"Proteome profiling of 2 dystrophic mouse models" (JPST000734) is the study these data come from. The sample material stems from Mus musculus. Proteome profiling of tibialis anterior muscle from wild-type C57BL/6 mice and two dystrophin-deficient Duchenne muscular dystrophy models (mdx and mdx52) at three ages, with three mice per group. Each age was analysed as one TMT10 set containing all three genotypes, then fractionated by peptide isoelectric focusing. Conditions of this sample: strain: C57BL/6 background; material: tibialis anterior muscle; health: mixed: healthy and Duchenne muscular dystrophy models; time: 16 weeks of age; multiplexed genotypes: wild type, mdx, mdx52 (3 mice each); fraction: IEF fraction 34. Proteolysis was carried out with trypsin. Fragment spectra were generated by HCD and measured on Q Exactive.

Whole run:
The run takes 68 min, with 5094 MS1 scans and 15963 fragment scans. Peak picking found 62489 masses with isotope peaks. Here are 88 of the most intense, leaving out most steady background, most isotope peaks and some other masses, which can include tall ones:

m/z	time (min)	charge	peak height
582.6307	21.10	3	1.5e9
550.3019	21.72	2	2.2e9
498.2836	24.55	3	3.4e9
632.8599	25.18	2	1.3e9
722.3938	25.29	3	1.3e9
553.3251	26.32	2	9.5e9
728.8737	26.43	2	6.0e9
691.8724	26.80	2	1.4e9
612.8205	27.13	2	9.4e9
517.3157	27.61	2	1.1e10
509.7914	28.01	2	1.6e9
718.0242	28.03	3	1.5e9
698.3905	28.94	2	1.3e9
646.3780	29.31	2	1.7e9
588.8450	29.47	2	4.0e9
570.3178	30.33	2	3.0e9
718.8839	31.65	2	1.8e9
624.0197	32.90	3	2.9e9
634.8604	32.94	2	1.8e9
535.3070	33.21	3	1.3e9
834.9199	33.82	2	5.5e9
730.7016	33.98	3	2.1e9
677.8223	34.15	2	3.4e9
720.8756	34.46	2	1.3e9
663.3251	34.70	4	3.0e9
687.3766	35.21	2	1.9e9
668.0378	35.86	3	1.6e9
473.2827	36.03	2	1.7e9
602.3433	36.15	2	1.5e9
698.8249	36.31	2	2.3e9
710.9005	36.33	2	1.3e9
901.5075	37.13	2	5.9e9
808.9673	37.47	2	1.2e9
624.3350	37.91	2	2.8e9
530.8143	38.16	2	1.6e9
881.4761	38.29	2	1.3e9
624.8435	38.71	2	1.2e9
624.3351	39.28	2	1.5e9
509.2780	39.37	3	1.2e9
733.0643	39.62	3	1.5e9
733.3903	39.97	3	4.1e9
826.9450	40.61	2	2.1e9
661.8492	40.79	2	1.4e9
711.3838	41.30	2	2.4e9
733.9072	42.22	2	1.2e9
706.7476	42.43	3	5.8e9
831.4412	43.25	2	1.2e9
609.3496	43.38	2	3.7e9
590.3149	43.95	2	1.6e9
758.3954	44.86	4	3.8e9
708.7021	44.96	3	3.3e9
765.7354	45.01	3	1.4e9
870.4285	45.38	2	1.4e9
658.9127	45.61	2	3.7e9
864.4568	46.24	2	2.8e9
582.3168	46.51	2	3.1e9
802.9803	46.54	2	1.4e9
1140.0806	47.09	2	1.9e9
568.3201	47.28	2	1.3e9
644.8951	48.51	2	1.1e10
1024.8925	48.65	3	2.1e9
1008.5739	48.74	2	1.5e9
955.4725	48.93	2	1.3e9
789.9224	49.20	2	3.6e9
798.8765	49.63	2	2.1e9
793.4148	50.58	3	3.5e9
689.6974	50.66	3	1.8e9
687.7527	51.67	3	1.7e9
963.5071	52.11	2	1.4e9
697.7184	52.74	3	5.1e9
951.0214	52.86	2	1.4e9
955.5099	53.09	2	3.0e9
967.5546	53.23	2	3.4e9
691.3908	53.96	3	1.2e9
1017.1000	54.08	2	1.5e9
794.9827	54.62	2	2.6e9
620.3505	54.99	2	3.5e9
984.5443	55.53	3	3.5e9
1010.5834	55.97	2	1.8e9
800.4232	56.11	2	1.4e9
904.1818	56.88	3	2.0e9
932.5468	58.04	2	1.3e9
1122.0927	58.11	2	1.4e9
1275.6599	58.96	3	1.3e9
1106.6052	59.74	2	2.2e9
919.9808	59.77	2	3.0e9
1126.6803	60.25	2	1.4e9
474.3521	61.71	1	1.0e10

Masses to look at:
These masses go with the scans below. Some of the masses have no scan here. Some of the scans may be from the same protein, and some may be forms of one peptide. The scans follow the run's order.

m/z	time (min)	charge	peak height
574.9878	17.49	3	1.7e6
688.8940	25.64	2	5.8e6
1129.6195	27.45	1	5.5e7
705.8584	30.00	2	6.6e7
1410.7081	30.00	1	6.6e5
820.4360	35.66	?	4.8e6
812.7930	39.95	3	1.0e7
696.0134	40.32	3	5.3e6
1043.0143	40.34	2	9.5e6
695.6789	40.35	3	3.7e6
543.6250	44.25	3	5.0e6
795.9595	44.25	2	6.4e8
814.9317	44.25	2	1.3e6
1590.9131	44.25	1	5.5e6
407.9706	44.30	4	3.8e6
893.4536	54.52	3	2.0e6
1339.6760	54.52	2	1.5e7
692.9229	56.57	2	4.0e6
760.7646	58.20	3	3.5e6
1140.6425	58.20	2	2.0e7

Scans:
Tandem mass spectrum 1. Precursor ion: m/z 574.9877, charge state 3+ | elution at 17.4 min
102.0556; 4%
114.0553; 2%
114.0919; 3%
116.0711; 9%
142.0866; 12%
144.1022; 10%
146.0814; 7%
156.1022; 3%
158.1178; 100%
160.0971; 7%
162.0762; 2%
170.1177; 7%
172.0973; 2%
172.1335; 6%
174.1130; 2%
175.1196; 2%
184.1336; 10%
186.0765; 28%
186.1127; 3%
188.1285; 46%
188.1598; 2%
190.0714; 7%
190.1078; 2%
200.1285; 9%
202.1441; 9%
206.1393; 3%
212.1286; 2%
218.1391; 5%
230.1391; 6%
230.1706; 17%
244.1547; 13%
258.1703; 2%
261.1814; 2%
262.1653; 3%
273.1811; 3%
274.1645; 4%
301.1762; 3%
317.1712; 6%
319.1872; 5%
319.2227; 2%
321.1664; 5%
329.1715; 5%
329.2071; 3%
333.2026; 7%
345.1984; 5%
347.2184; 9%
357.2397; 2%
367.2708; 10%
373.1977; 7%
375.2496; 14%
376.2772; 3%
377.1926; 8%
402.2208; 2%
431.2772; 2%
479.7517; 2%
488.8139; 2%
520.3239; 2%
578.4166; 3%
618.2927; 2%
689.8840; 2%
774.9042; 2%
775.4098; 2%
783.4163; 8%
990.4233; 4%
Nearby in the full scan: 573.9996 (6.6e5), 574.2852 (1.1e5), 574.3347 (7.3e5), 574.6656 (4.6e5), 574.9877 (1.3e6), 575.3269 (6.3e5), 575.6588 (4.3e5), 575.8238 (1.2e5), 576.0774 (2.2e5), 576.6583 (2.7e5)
Peak labels:
376.2772	y1
367.2708	y2²⁺
488.8139	y4²⁺
689.8840	y8²⁺
345.1984	b1
402.2208	b2
618.2927	b4
990.4233	b7
102.0556	imm E
230.1706	cleaved tag
Candidates, best first:
1. (+229.16)-N(+0.98)GSEEQDK(+229.16)K(+229.16) (0.70)
2. none of these (0.30)

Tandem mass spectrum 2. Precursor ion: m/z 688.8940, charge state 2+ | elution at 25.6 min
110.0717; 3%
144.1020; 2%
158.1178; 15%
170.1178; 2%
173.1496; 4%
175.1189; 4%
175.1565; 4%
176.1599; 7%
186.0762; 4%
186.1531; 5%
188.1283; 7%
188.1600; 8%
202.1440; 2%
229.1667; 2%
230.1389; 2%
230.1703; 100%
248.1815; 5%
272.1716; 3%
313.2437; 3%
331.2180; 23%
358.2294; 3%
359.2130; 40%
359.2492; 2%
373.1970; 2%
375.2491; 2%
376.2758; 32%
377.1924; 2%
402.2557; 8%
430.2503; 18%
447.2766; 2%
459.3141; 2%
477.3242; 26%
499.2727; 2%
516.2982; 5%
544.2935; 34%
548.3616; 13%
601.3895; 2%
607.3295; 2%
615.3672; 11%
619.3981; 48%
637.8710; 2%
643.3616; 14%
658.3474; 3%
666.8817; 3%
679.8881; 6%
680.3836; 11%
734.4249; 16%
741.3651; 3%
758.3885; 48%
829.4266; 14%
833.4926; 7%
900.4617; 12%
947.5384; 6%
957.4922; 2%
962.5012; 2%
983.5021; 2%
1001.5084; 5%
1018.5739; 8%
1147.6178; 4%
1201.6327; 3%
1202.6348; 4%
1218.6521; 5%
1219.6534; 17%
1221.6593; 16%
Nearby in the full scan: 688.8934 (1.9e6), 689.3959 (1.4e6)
Peak labels:
376.2758	y1
477.3242	y2
548.3616	y3
619.3981	y4
734.4249	y5
833.4926	y6
947.5384	y7
1018.5739	y8
359.2130	b1
430.2503	b2
544.2935	b3
643.3616	b4
758.3885	b5
829.4266	b6
900.4617	b7
1001.5084	b8
359.2492	y1-NH3
459.3141	y2-H2O
601.3895	y4-H2O
741.3651	b5-NH3
983.5021	b8-H2O
331.2180	a1
402.2557	a2
516.2982	a3
615.3672	a4
679.8881	precursor-H2O²⁺
680.3836	precursor-NH3²⁺
230.1703	cleaved tag
Candidates, best first:
1. (+229.16)-EANVDAATK(+229.16) (0.99)

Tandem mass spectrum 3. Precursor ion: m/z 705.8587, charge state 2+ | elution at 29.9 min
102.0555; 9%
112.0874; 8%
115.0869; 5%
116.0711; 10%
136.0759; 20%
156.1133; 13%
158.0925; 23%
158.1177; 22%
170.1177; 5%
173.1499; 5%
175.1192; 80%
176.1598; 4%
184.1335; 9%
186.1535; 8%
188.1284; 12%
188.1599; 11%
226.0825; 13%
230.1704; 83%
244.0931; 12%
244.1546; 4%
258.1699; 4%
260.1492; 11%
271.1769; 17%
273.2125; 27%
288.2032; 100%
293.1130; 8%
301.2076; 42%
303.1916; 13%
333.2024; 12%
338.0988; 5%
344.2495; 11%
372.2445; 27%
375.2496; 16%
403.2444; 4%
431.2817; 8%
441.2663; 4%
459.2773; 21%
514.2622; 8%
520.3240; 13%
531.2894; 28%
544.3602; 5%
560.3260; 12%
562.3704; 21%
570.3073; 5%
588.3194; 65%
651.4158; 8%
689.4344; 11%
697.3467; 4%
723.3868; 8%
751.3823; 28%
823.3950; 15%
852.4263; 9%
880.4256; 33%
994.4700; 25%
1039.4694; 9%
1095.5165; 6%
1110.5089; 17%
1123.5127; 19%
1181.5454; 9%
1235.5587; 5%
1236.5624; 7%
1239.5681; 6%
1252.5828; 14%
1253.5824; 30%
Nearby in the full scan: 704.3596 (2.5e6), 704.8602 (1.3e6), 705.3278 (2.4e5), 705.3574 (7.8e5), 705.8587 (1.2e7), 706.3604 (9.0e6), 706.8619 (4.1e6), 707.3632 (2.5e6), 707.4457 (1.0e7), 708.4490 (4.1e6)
Peak labels:
175.1192	y1
288.2032	y2
531.2894	y4
823.3950	y6
1039.4694	y8
1110.5089	y9
301.2076	b1
372.2445	b2
459.2773	b3
588.3194	b4
751.3823	b5
880.4256	b6
994.4700	b7
1123.5127	b8
158.0925	y1-NH3
271.1769	y2-NH3
514.2622	y4-NH3
441.2663	b3-H2O
570.3073	b4-H2O
273.2125	a1
344.2495	a2
431.2817	a3
560.3260	a4
723.3868	a5
852.4263	a6
1095.5165	a8
697.3467	precursor-NH3²⁺
226.0825	int EN-H2O
244.0931	int EN
293.1130	int EY
102.0555	imm E
112.0874	imm R-NH3
136.0759	imm Y
230.1704	cleaved tag
Candidates, best first:
1. (+229.16)-AASEYENEIR (0.99)

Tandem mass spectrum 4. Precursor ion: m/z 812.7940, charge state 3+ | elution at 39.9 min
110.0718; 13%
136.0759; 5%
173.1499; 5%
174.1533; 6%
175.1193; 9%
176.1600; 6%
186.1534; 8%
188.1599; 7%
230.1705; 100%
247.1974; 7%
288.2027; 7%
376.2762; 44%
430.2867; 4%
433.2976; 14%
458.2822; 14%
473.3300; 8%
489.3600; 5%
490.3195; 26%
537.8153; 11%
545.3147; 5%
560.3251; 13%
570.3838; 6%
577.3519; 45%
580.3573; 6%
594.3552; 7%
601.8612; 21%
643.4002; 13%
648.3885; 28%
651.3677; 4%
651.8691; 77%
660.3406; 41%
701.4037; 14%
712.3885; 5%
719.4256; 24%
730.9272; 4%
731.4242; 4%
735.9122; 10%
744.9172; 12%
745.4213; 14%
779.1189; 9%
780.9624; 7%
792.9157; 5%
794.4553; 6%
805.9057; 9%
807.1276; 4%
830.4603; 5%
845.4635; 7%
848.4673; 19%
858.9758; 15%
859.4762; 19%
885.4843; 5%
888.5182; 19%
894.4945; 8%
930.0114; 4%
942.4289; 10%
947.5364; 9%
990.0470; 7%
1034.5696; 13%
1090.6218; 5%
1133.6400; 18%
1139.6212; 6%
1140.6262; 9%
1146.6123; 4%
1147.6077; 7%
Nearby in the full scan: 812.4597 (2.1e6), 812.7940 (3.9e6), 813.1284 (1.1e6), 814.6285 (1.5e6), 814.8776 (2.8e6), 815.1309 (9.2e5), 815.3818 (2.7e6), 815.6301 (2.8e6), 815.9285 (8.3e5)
Peak labels:
376.2762	y1
433.2976	y2
490.3195	y3
577.3519	y4
648.3885	y5
719.4256	y6
848.4673	y7
947.5364	y8
1034.5696	y9
1133.6400	y10
888.5182	y14²⁺
458.2822	b1
545.3147	b2
660.3406	b3
537.8153	b5²⁺
594.3552	b6²⁺
651.8691	b7²⁺
701.4037	b8²⁺
744.9172	b9²⁺
794.4553	b10²⁺
858.9758	b11²⁺
894.4945	b12²⁺
930.0114	b13²⁺
560.3251	y4-NH3
830.4603	y7-H2O
735.9122	b9-H2O²⁺
885.4843	b12-H2O²⁺
430.2867	a1
643.4002	int DGK(+229.16)I
230.1705	cleaved tag
745.4213	b9²⁺+i
859.4762	b11²⁺+i
Candidates, best first:
1. (+229.16)-K(+100.02)SDGK(+229.16)IDVSVEAASGGK(+229.16) picked at isotope +1 (0.90)

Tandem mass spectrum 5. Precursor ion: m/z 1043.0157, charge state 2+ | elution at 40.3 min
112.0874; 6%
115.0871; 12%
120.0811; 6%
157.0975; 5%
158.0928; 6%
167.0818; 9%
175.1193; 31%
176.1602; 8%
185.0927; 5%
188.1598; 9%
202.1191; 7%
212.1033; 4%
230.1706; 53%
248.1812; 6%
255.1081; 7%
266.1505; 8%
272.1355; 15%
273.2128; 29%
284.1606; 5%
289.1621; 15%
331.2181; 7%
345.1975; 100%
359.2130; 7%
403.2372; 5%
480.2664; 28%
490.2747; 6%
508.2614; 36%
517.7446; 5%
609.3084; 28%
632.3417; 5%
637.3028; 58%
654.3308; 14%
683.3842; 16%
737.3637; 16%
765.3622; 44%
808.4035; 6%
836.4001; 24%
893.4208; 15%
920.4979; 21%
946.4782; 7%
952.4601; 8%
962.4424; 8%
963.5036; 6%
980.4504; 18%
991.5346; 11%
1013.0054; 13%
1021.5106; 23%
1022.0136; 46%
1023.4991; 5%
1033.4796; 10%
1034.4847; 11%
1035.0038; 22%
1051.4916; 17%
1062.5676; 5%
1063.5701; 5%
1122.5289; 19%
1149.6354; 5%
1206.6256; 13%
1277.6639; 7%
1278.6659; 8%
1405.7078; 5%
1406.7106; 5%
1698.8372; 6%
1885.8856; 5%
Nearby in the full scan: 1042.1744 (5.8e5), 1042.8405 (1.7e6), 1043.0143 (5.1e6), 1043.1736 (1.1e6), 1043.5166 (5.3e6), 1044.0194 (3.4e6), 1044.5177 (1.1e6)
Peak labels:
175.1193	y1
289.1621	y2
963.5036	y8
345.1975	b1
508.2614	b2
637.3028	b3
765.3622	b4
836.4001	b5
893.4208	b6
980.4504	b7
1051.4916	b8
1122.5289	b9
158.0928	y1-NH3
272.1355	y2-NH3
946.4782	y8-NH3
962.4424	b7-H2O
1033.4796	b8-H2O
480.2664	a2
609.3084	a3
737.3637	a4
808.4035	a5
952.4601	a7
1023.4991	a8
157.0975	int PS-CO
167.0818	int PS-H2O
185.0927	int PS
266.1505	int PSV-H2O
284.1606	int PSV
112.0874	imm R-NH3
120.0811	imm F
230.1706	cleaved tag
1034.4847	b8-H2O+i
Candidates, best first:
1. (+229.16)-DYEQAGSAAPSVFSR(+0.98)NR (0.90)

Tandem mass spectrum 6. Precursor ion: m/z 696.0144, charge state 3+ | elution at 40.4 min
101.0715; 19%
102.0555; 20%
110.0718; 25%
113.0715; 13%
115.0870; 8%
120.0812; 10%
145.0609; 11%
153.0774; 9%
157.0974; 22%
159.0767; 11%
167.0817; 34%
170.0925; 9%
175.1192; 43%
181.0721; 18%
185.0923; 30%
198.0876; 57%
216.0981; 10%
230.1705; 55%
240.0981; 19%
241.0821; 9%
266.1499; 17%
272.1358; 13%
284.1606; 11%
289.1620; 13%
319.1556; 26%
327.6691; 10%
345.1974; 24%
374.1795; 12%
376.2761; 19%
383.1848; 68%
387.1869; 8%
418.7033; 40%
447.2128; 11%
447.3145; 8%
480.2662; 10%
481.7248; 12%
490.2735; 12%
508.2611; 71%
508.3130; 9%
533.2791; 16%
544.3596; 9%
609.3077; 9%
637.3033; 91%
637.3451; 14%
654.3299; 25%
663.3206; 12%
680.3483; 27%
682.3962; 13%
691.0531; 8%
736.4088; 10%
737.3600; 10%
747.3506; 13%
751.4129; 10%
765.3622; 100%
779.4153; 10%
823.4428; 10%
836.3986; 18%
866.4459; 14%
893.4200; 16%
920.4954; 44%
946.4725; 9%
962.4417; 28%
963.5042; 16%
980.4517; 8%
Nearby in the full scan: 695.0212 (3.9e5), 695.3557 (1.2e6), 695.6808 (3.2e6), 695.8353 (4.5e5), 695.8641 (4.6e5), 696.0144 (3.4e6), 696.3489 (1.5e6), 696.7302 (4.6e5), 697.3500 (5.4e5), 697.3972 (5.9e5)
Peak labels:
175.1192	y1
533.2791	y4
680.3483	y5
779.4153	y6
866.4459	y7
963.5042	y8
345.1974	b1
508.2611	b2
637.3033	b3
765.3622	b4
836.3986	b5
893.4200	b6
980.4517	b7
272.1358	y2-H2O
663.3206	y5-NH3
946.4725	y8-NH3
747.3506	b4-H2O
962.4417	b7-H2O
480.2662	a2
609.3077	a3
198.0876	int AGS-H2O
216.0981	int AGS
266.1499	int PSV-H2O
284.1606	int PSV
101.0715	imm Q
102.0555	imm E
120.0812	imm F
230.1705	cleaved tag
Candidates, best first:
1. (+229.16)-DYEQAGSAAPSVFSRN(+0.98)R picked at isotope +1 (0.90)

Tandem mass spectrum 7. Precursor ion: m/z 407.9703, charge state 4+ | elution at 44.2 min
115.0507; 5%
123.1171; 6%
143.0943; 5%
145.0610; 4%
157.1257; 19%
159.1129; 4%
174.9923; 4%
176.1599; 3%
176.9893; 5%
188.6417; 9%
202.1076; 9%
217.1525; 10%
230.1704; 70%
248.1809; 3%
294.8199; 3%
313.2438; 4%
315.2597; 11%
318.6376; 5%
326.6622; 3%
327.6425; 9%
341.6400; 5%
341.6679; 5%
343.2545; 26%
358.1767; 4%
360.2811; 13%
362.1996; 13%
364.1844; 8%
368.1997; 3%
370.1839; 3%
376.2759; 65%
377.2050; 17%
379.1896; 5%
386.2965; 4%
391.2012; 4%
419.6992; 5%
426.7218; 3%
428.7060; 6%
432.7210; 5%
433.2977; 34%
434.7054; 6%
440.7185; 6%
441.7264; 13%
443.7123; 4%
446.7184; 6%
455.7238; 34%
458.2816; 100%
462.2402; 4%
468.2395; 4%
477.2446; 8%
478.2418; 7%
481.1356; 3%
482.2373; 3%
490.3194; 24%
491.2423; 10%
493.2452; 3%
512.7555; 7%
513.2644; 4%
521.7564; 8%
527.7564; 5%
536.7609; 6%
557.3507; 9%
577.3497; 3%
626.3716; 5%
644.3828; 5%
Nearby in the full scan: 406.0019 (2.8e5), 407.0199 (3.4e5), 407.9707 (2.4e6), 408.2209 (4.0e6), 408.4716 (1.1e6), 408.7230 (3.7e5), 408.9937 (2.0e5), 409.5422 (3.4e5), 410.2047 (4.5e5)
Peak labels:
376.2759	y1
188.6417	y1²⁺
433.2977	y2
217.1525	y2²⁺
490.3194	y3
577.3497	y4
443.7123	y7²⁺
493.2452	y8²⁺
536.7609	y9²⁺
343.2545	b1
458.2816	b2
557.3507	b3
644.3828	b4
434.7054	y7-H2O²⁺
527.7564	y9-H2O²⁺
626.3716	b4-H2O
315.2597	a1
115.0507	int GG
145.0610	int SG
230.1704	cleaved tag
Candidates, best first:
1. (+229.16)-IDVSVEAASGGK(+229.16) with a calcium ion in place of two protons (+37.947 Da) (unlocalised) (0.90)

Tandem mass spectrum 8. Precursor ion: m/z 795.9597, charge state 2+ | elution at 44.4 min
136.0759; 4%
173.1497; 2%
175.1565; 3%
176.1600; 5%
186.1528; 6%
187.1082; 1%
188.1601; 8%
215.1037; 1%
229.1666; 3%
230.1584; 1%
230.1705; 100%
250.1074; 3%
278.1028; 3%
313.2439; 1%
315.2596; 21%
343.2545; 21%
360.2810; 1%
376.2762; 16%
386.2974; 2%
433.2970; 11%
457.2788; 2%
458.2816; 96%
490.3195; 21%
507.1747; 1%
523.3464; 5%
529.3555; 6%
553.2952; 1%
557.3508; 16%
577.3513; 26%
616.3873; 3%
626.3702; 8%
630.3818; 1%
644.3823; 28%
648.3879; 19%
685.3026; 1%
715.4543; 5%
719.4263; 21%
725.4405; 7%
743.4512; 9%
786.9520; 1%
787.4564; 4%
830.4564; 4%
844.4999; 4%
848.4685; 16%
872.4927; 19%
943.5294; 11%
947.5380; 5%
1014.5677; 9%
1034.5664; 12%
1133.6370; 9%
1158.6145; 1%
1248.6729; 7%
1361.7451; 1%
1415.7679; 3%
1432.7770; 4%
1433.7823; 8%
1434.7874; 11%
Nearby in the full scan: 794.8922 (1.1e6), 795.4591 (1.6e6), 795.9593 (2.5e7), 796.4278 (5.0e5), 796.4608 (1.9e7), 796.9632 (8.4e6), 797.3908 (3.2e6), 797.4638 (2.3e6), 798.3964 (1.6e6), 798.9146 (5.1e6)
Compared with scan 7, the neutral mass is about 37.95 Da lighter. Shared peaks include that scan's b1, b2, b3, b4, y1, y2, y3 and y4.
Peak labels:
376.2762	y1
433.2970	y2
490.3195	y3
577.3513	y4
648.3879	y5
719.4263	y6
848.4685	y7
947.5380	y8
1034.5664	y9
1133.6370	y10
1248.6729	y11
343.2545	b1
458.2816	b2
557.3508	b3
644.3823	b4
743.4512	b5
872.4927	b6
943.5294	b7
1014.5677	b8
1158.6145	b10
630.3818	y5-H2O
830.4564	y7-H2O
626.3702	b4-H2O
725.4405	b5-H2O
315.2596	a1
529.3555	a3
616.3873	a4
715.4543	a5
844.4999	a6
786.9520	precursor-H2O²⁺
187.1082	int VS
215.1037	int DV
230.1705	cleaved tag
Candidates, best first:
1. (+229.16)-IDVSVEAASGGK(+229.16) (0.99)

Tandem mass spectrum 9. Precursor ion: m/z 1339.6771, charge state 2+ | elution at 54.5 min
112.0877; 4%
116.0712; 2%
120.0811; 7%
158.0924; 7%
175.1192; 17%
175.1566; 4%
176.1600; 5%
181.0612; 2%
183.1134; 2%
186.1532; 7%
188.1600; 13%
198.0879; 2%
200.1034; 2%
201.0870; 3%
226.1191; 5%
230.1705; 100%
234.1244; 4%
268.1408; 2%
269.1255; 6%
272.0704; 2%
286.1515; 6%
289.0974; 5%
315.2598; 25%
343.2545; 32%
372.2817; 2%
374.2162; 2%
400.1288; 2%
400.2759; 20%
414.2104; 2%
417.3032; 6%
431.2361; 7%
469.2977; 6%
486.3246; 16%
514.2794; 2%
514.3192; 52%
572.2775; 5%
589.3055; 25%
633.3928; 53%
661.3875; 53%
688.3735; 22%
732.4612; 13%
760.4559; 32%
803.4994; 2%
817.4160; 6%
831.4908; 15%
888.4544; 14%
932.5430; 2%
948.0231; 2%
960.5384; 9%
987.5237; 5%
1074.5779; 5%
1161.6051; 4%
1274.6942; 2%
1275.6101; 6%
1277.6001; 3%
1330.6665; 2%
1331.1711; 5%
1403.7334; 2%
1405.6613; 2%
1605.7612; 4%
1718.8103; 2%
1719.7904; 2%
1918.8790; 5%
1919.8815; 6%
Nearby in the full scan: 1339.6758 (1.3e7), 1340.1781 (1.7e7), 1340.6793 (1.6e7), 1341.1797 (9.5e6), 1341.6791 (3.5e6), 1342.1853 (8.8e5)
Peak labels:
175.1192	y1
374.2162	y3
431.2361	y4
589.3055	y6
688.3735	y7
817.4160	y8
888.4544	y9
987.5237	y10
1275.6101	y12
1718.8103	y16
1918.8790	y18
343.2545	b1
400.2759	b2
514.3192	b3
661.3875	b4
760.4559	b5
831.4908	b6
960.5384	b7
1074.5779	b8
1161.6051	b9
1274.6942	b10
1403.7334	b11
158.0924	y1-NH3
286.1515	y2-NH3
414.2104	y4-NH3
572.2775	y6-NH3
315.2598	a1
372.2817	a2
486.3246	a3
633.3928	a4
732.4612	a5
803.4994	a6
932.5430	a7
1330.6665	precursor-H2O²⁺
1331.1711	precursor-NH3²⁺
200.1034	int AQ
201.0870	int AE
289.0974	int C(+57.02)Q
112.0877	imm R-NH3
120.0811	imm F
230.1705	cleaved tag
1919.8815	y18+i
Candidates, best first:
1. (+229.16)-LGNFVAENSLEC(+57.02)QVAEVGTGAQR (0.99)

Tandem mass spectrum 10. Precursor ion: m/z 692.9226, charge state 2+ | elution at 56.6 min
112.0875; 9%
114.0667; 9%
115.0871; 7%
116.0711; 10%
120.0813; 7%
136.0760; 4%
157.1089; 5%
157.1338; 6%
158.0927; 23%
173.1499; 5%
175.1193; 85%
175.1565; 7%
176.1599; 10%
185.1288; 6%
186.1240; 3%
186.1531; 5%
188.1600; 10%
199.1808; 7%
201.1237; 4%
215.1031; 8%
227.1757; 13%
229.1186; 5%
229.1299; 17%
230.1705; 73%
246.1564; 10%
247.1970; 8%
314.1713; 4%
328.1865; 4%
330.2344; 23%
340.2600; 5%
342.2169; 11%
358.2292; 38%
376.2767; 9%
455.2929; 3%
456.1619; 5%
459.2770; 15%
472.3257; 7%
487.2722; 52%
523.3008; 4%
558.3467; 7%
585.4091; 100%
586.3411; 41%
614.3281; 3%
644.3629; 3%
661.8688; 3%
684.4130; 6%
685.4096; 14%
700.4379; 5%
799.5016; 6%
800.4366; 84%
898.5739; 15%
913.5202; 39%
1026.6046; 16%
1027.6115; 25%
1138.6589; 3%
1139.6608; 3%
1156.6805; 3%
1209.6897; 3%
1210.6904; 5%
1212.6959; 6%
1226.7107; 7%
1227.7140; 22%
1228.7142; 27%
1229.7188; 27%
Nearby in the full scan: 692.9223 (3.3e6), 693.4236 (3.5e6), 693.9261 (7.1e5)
Peak labels:
175.1193	y1
246.1564	y2
472.3257	y4
585.4091	y5
700.4379	y6
799.5016	y7
898.5739	y8
1027.6115	y9
358.2292	b1
487.2722	b2
586.3411	b3
685.4096	b4
800.4366	b5
913.5202	b6
1026.6046	b7
157.1089	y1-H2O
158.0927	y1-NH3
229.1299	y2-NH3
342.2169	y3-NH3
330.2344	a1
459.2770	a2
558.3467	a3
684.4130	precursor-NH3²⁺
157.1338	int LA-CO
185.1288	int LA
199.1808	int LL-CO
201.1237	int EV-CO
215.1031	int VD
227.1757	int LL
229.1186	int EV
314.1713	int VVD
328.1865	int EVV
340.2600	int LLL
112.0875	imm R-NH3
230.1705	cleaved tag
Candidates, best first:
1. (+229.16)-QEVVDLLLAR (0.99)

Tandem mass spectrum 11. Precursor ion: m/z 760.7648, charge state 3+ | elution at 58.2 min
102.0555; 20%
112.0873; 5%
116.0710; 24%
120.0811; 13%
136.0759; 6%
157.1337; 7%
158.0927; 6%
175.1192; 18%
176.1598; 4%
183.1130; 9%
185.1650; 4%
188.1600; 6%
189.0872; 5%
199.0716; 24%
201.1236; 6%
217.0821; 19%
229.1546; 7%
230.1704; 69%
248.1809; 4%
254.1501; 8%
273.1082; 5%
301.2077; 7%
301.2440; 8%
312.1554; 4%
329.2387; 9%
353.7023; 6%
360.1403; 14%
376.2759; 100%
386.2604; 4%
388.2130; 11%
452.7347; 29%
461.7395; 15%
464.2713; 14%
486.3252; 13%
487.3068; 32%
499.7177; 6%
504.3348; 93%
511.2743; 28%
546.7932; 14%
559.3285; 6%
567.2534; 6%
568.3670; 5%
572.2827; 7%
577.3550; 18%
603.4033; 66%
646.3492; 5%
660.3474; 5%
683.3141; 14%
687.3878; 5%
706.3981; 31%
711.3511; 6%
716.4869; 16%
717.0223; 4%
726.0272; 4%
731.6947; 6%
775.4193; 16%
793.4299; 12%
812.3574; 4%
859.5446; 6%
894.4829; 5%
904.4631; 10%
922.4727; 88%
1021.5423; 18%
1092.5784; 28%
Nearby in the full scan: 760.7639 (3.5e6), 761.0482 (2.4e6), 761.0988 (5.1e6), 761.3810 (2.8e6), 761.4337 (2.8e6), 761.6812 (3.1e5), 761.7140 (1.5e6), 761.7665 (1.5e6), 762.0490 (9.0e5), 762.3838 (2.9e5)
Peak labels:
376.2759	y1
504.3348	y2
603.4033	y3
716.4869	y4
859.5446	y5
301.2077	b1
464.2713	b2
577.3550	b3
706.3981	b4
793.4299	b5
922.4727	b6
1021.5423	b7
1092.5784	b8
486.3252	y2-H2O
487.3068	y2-NH3
775.4193	b5-H2O
904.4631	b6-H2O
894.4829	a6
183.1130	int IS-H2O
189.0872	int ES-CO
199.0716	int ES-H2O
201.1236	int IS
217.0821	int ES
273.1082	int EE(+14.02)
360.1403	int SEE(+14.02)
102.0555	imm E
136.0759	imm Y
230.1704	cleaved tag
Candidates, best first:
1. (+229.16)-AYLESEVAISEE(+14.02)LVQK(+229.16) (0.85)
2. none of these (0.15)

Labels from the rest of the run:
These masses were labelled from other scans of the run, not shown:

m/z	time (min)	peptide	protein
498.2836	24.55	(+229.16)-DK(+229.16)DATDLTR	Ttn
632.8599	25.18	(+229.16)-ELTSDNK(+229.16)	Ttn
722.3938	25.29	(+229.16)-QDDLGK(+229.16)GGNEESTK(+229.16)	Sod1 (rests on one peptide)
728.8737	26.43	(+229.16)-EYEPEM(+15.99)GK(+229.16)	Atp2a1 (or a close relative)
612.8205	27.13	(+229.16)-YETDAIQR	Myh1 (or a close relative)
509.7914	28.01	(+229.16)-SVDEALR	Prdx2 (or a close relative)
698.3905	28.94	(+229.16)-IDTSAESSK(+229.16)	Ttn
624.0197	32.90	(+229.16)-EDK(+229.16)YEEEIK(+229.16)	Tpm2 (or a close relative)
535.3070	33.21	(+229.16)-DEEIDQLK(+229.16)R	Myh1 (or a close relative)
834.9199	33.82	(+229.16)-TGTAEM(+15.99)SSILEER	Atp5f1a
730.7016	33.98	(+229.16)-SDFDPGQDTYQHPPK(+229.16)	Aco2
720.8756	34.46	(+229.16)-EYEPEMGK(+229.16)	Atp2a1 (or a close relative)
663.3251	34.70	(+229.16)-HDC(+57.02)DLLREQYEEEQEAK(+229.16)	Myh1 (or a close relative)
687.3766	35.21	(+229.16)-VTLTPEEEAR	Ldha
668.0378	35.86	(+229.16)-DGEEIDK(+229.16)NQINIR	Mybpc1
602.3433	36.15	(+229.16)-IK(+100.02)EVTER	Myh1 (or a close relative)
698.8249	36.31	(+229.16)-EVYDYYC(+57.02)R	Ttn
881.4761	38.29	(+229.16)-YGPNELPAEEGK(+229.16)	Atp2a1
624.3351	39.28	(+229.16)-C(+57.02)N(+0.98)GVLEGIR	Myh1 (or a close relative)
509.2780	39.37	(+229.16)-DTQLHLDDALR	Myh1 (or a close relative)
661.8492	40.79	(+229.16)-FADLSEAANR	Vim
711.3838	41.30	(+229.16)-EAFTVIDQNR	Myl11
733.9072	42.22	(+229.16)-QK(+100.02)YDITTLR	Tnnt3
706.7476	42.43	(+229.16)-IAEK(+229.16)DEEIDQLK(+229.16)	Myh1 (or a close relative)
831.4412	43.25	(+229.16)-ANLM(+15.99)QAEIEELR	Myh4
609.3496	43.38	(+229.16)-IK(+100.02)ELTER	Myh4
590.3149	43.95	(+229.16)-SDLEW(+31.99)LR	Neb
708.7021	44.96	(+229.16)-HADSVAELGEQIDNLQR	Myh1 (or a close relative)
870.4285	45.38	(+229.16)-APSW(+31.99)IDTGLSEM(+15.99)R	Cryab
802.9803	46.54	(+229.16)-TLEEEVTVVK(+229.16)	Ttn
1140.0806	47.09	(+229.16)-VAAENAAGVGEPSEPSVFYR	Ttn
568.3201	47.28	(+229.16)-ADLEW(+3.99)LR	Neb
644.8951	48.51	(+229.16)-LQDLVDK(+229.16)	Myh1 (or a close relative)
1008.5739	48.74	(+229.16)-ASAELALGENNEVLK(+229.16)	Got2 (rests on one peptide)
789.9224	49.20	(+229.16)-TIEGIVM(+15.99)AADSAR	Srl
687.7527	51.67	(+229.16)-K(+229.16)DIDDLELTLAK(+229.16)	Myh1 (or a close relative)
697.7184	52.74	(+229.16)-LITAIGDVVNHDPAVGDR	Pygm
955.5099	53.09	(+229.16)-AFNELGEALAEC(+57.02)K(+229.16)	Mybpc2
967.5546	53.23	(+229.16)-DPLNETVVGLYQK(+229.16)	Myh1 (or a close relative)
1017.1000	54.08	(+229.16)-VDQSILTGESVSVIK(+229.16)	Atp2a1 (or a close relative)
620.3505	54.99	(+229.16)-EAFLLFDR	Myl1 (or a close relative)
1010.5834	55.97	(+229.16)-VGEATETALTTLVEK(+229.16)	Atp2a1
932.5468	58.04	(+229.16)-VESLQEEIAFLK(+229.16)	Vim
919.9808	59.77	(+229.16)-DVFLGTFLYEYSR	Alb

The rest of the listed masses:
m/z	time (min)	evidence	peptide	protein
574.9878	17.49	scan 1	(+229.16)-N(+0.98)GSEEQDK(+229.16)K(+229.16) (uncertain)	Ktn1, if the peptide is right
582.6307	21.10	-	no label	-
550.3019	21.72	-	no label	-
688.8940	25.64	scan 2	(+229.16)-EANVDAATK(+229.16)	Ank3
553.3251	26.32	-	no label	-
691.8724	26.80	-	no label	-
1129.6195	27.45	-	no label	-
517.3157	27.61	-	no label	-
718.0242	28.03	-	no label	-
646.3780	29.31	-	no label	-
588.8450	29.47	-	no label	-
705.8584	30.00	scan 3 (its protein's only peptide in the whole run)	(+229.16)-AASEYENEIR	Slmap (rests on one peptide)
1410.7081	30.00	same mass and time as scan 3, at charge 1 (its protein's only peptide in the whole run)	(+229.16)-AASEYENEIR	Slmap (rests on one peptide)
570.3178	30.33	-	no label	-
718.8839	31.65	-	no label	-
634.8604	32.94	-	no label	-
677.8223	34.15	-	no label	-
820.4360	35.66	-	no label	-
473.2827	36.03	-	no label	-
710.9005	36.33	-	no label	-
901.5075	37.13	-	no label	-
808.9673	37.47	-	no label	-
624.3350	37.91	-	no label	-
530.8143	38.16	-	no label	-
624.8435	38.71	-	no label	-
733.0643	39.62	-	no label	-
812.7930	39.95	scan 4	(+229.16)-K(+100.02)SDGK(+229.16)IDVSVEAASGGK(+229.16) picked at isotope +1	Dld
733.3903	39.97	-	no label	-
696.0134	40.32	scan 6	(+229.16)-DYEQAGSAAPSVFSRN(+0.98)R picked at isotope +1	Mustn1
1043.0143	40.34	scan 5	(+229.16)-DYEQAGSAAPSVFSR(+0.98)NR	Mustn1
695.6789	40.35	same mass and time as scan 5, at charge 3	(+229.16)-DYEQAGSAAPSVFSR(+0.98)NR	Mustn1
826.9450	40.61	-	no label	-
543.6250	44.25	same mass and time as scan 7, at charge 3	(+229.16)-IDVSVEAASGGK(+229.16) + a calcium ion in place of two protons (+37.947 Da) (site open)	Dld
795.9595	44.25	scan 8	(+229.16)-IDVSVEAASGGK(+229.16)	Dld
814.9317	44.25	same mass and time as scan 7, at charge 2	(+229.16)-IDVSVEAASGGK(+229.16), carrying a calcium ion in place of two protons (+37.947 Da) at an undetermined site	Dld
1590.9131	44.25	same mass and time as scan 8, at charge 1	(+229.16)-IDVSVEAASGGK(+229.16)	Dld
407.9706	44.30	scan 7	(+229.16)-IDVSVEAASGGK(+229.16) plus a calcium ion in place of two protons (+37.947 Da), site not determined	Dld
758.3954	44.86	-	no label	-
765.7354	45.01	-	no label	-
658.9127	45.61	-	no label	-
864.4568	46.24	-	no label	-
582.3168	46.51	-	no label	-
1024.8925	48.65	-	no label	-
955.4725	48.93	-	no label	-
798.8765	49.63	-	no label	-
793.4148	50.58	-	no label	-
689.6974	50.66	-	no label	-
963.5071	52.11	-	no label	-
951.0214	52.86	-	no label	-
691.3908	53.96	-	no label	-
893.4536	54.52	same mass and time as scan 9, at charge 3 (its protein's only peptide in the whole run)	(+229.16)-LGNFVAENSLEC(+57.02)QVAEVGTGAQR	Neu2 (rests on one peptide)
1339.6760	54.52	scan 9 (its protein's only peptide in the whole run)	(+229.16)-LGNFVAENSLEC(+57.02)QVAEVGTGAQR	Neu2 (rests on one peptide)
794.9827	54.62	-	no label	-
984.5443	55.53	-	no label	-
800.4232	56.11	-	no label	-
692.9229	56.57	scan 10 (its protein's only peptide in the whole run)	(+229.16)-QEVVDLLLAR	Ankhd1 (rests on one peptide)
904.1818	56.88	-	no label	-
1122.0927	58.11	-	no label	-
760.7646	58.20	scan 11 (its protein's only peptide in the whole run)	(+229.16)-AYLESEVAISEE(+14.02)LVQK(+229.16)	Rtn4 (rests on one peptide)
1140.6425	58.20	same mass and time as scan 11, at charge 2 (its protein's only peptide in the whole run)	(+229.16)-AYLESEVAISEE(+14.02)LVQK(+229.16)	Rtn4 (rests on one peptide)
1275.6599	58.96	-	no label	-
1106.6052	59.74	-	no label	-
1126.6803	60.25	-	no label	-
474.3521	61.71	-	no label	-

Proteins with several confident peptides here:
- Scans 4, 7 and 8: 2 peptides of Dihydrolipoyl dehydrogenase, mitochondrial (Dld, O08749). These scans cover residues 284-300 of its 509 residues.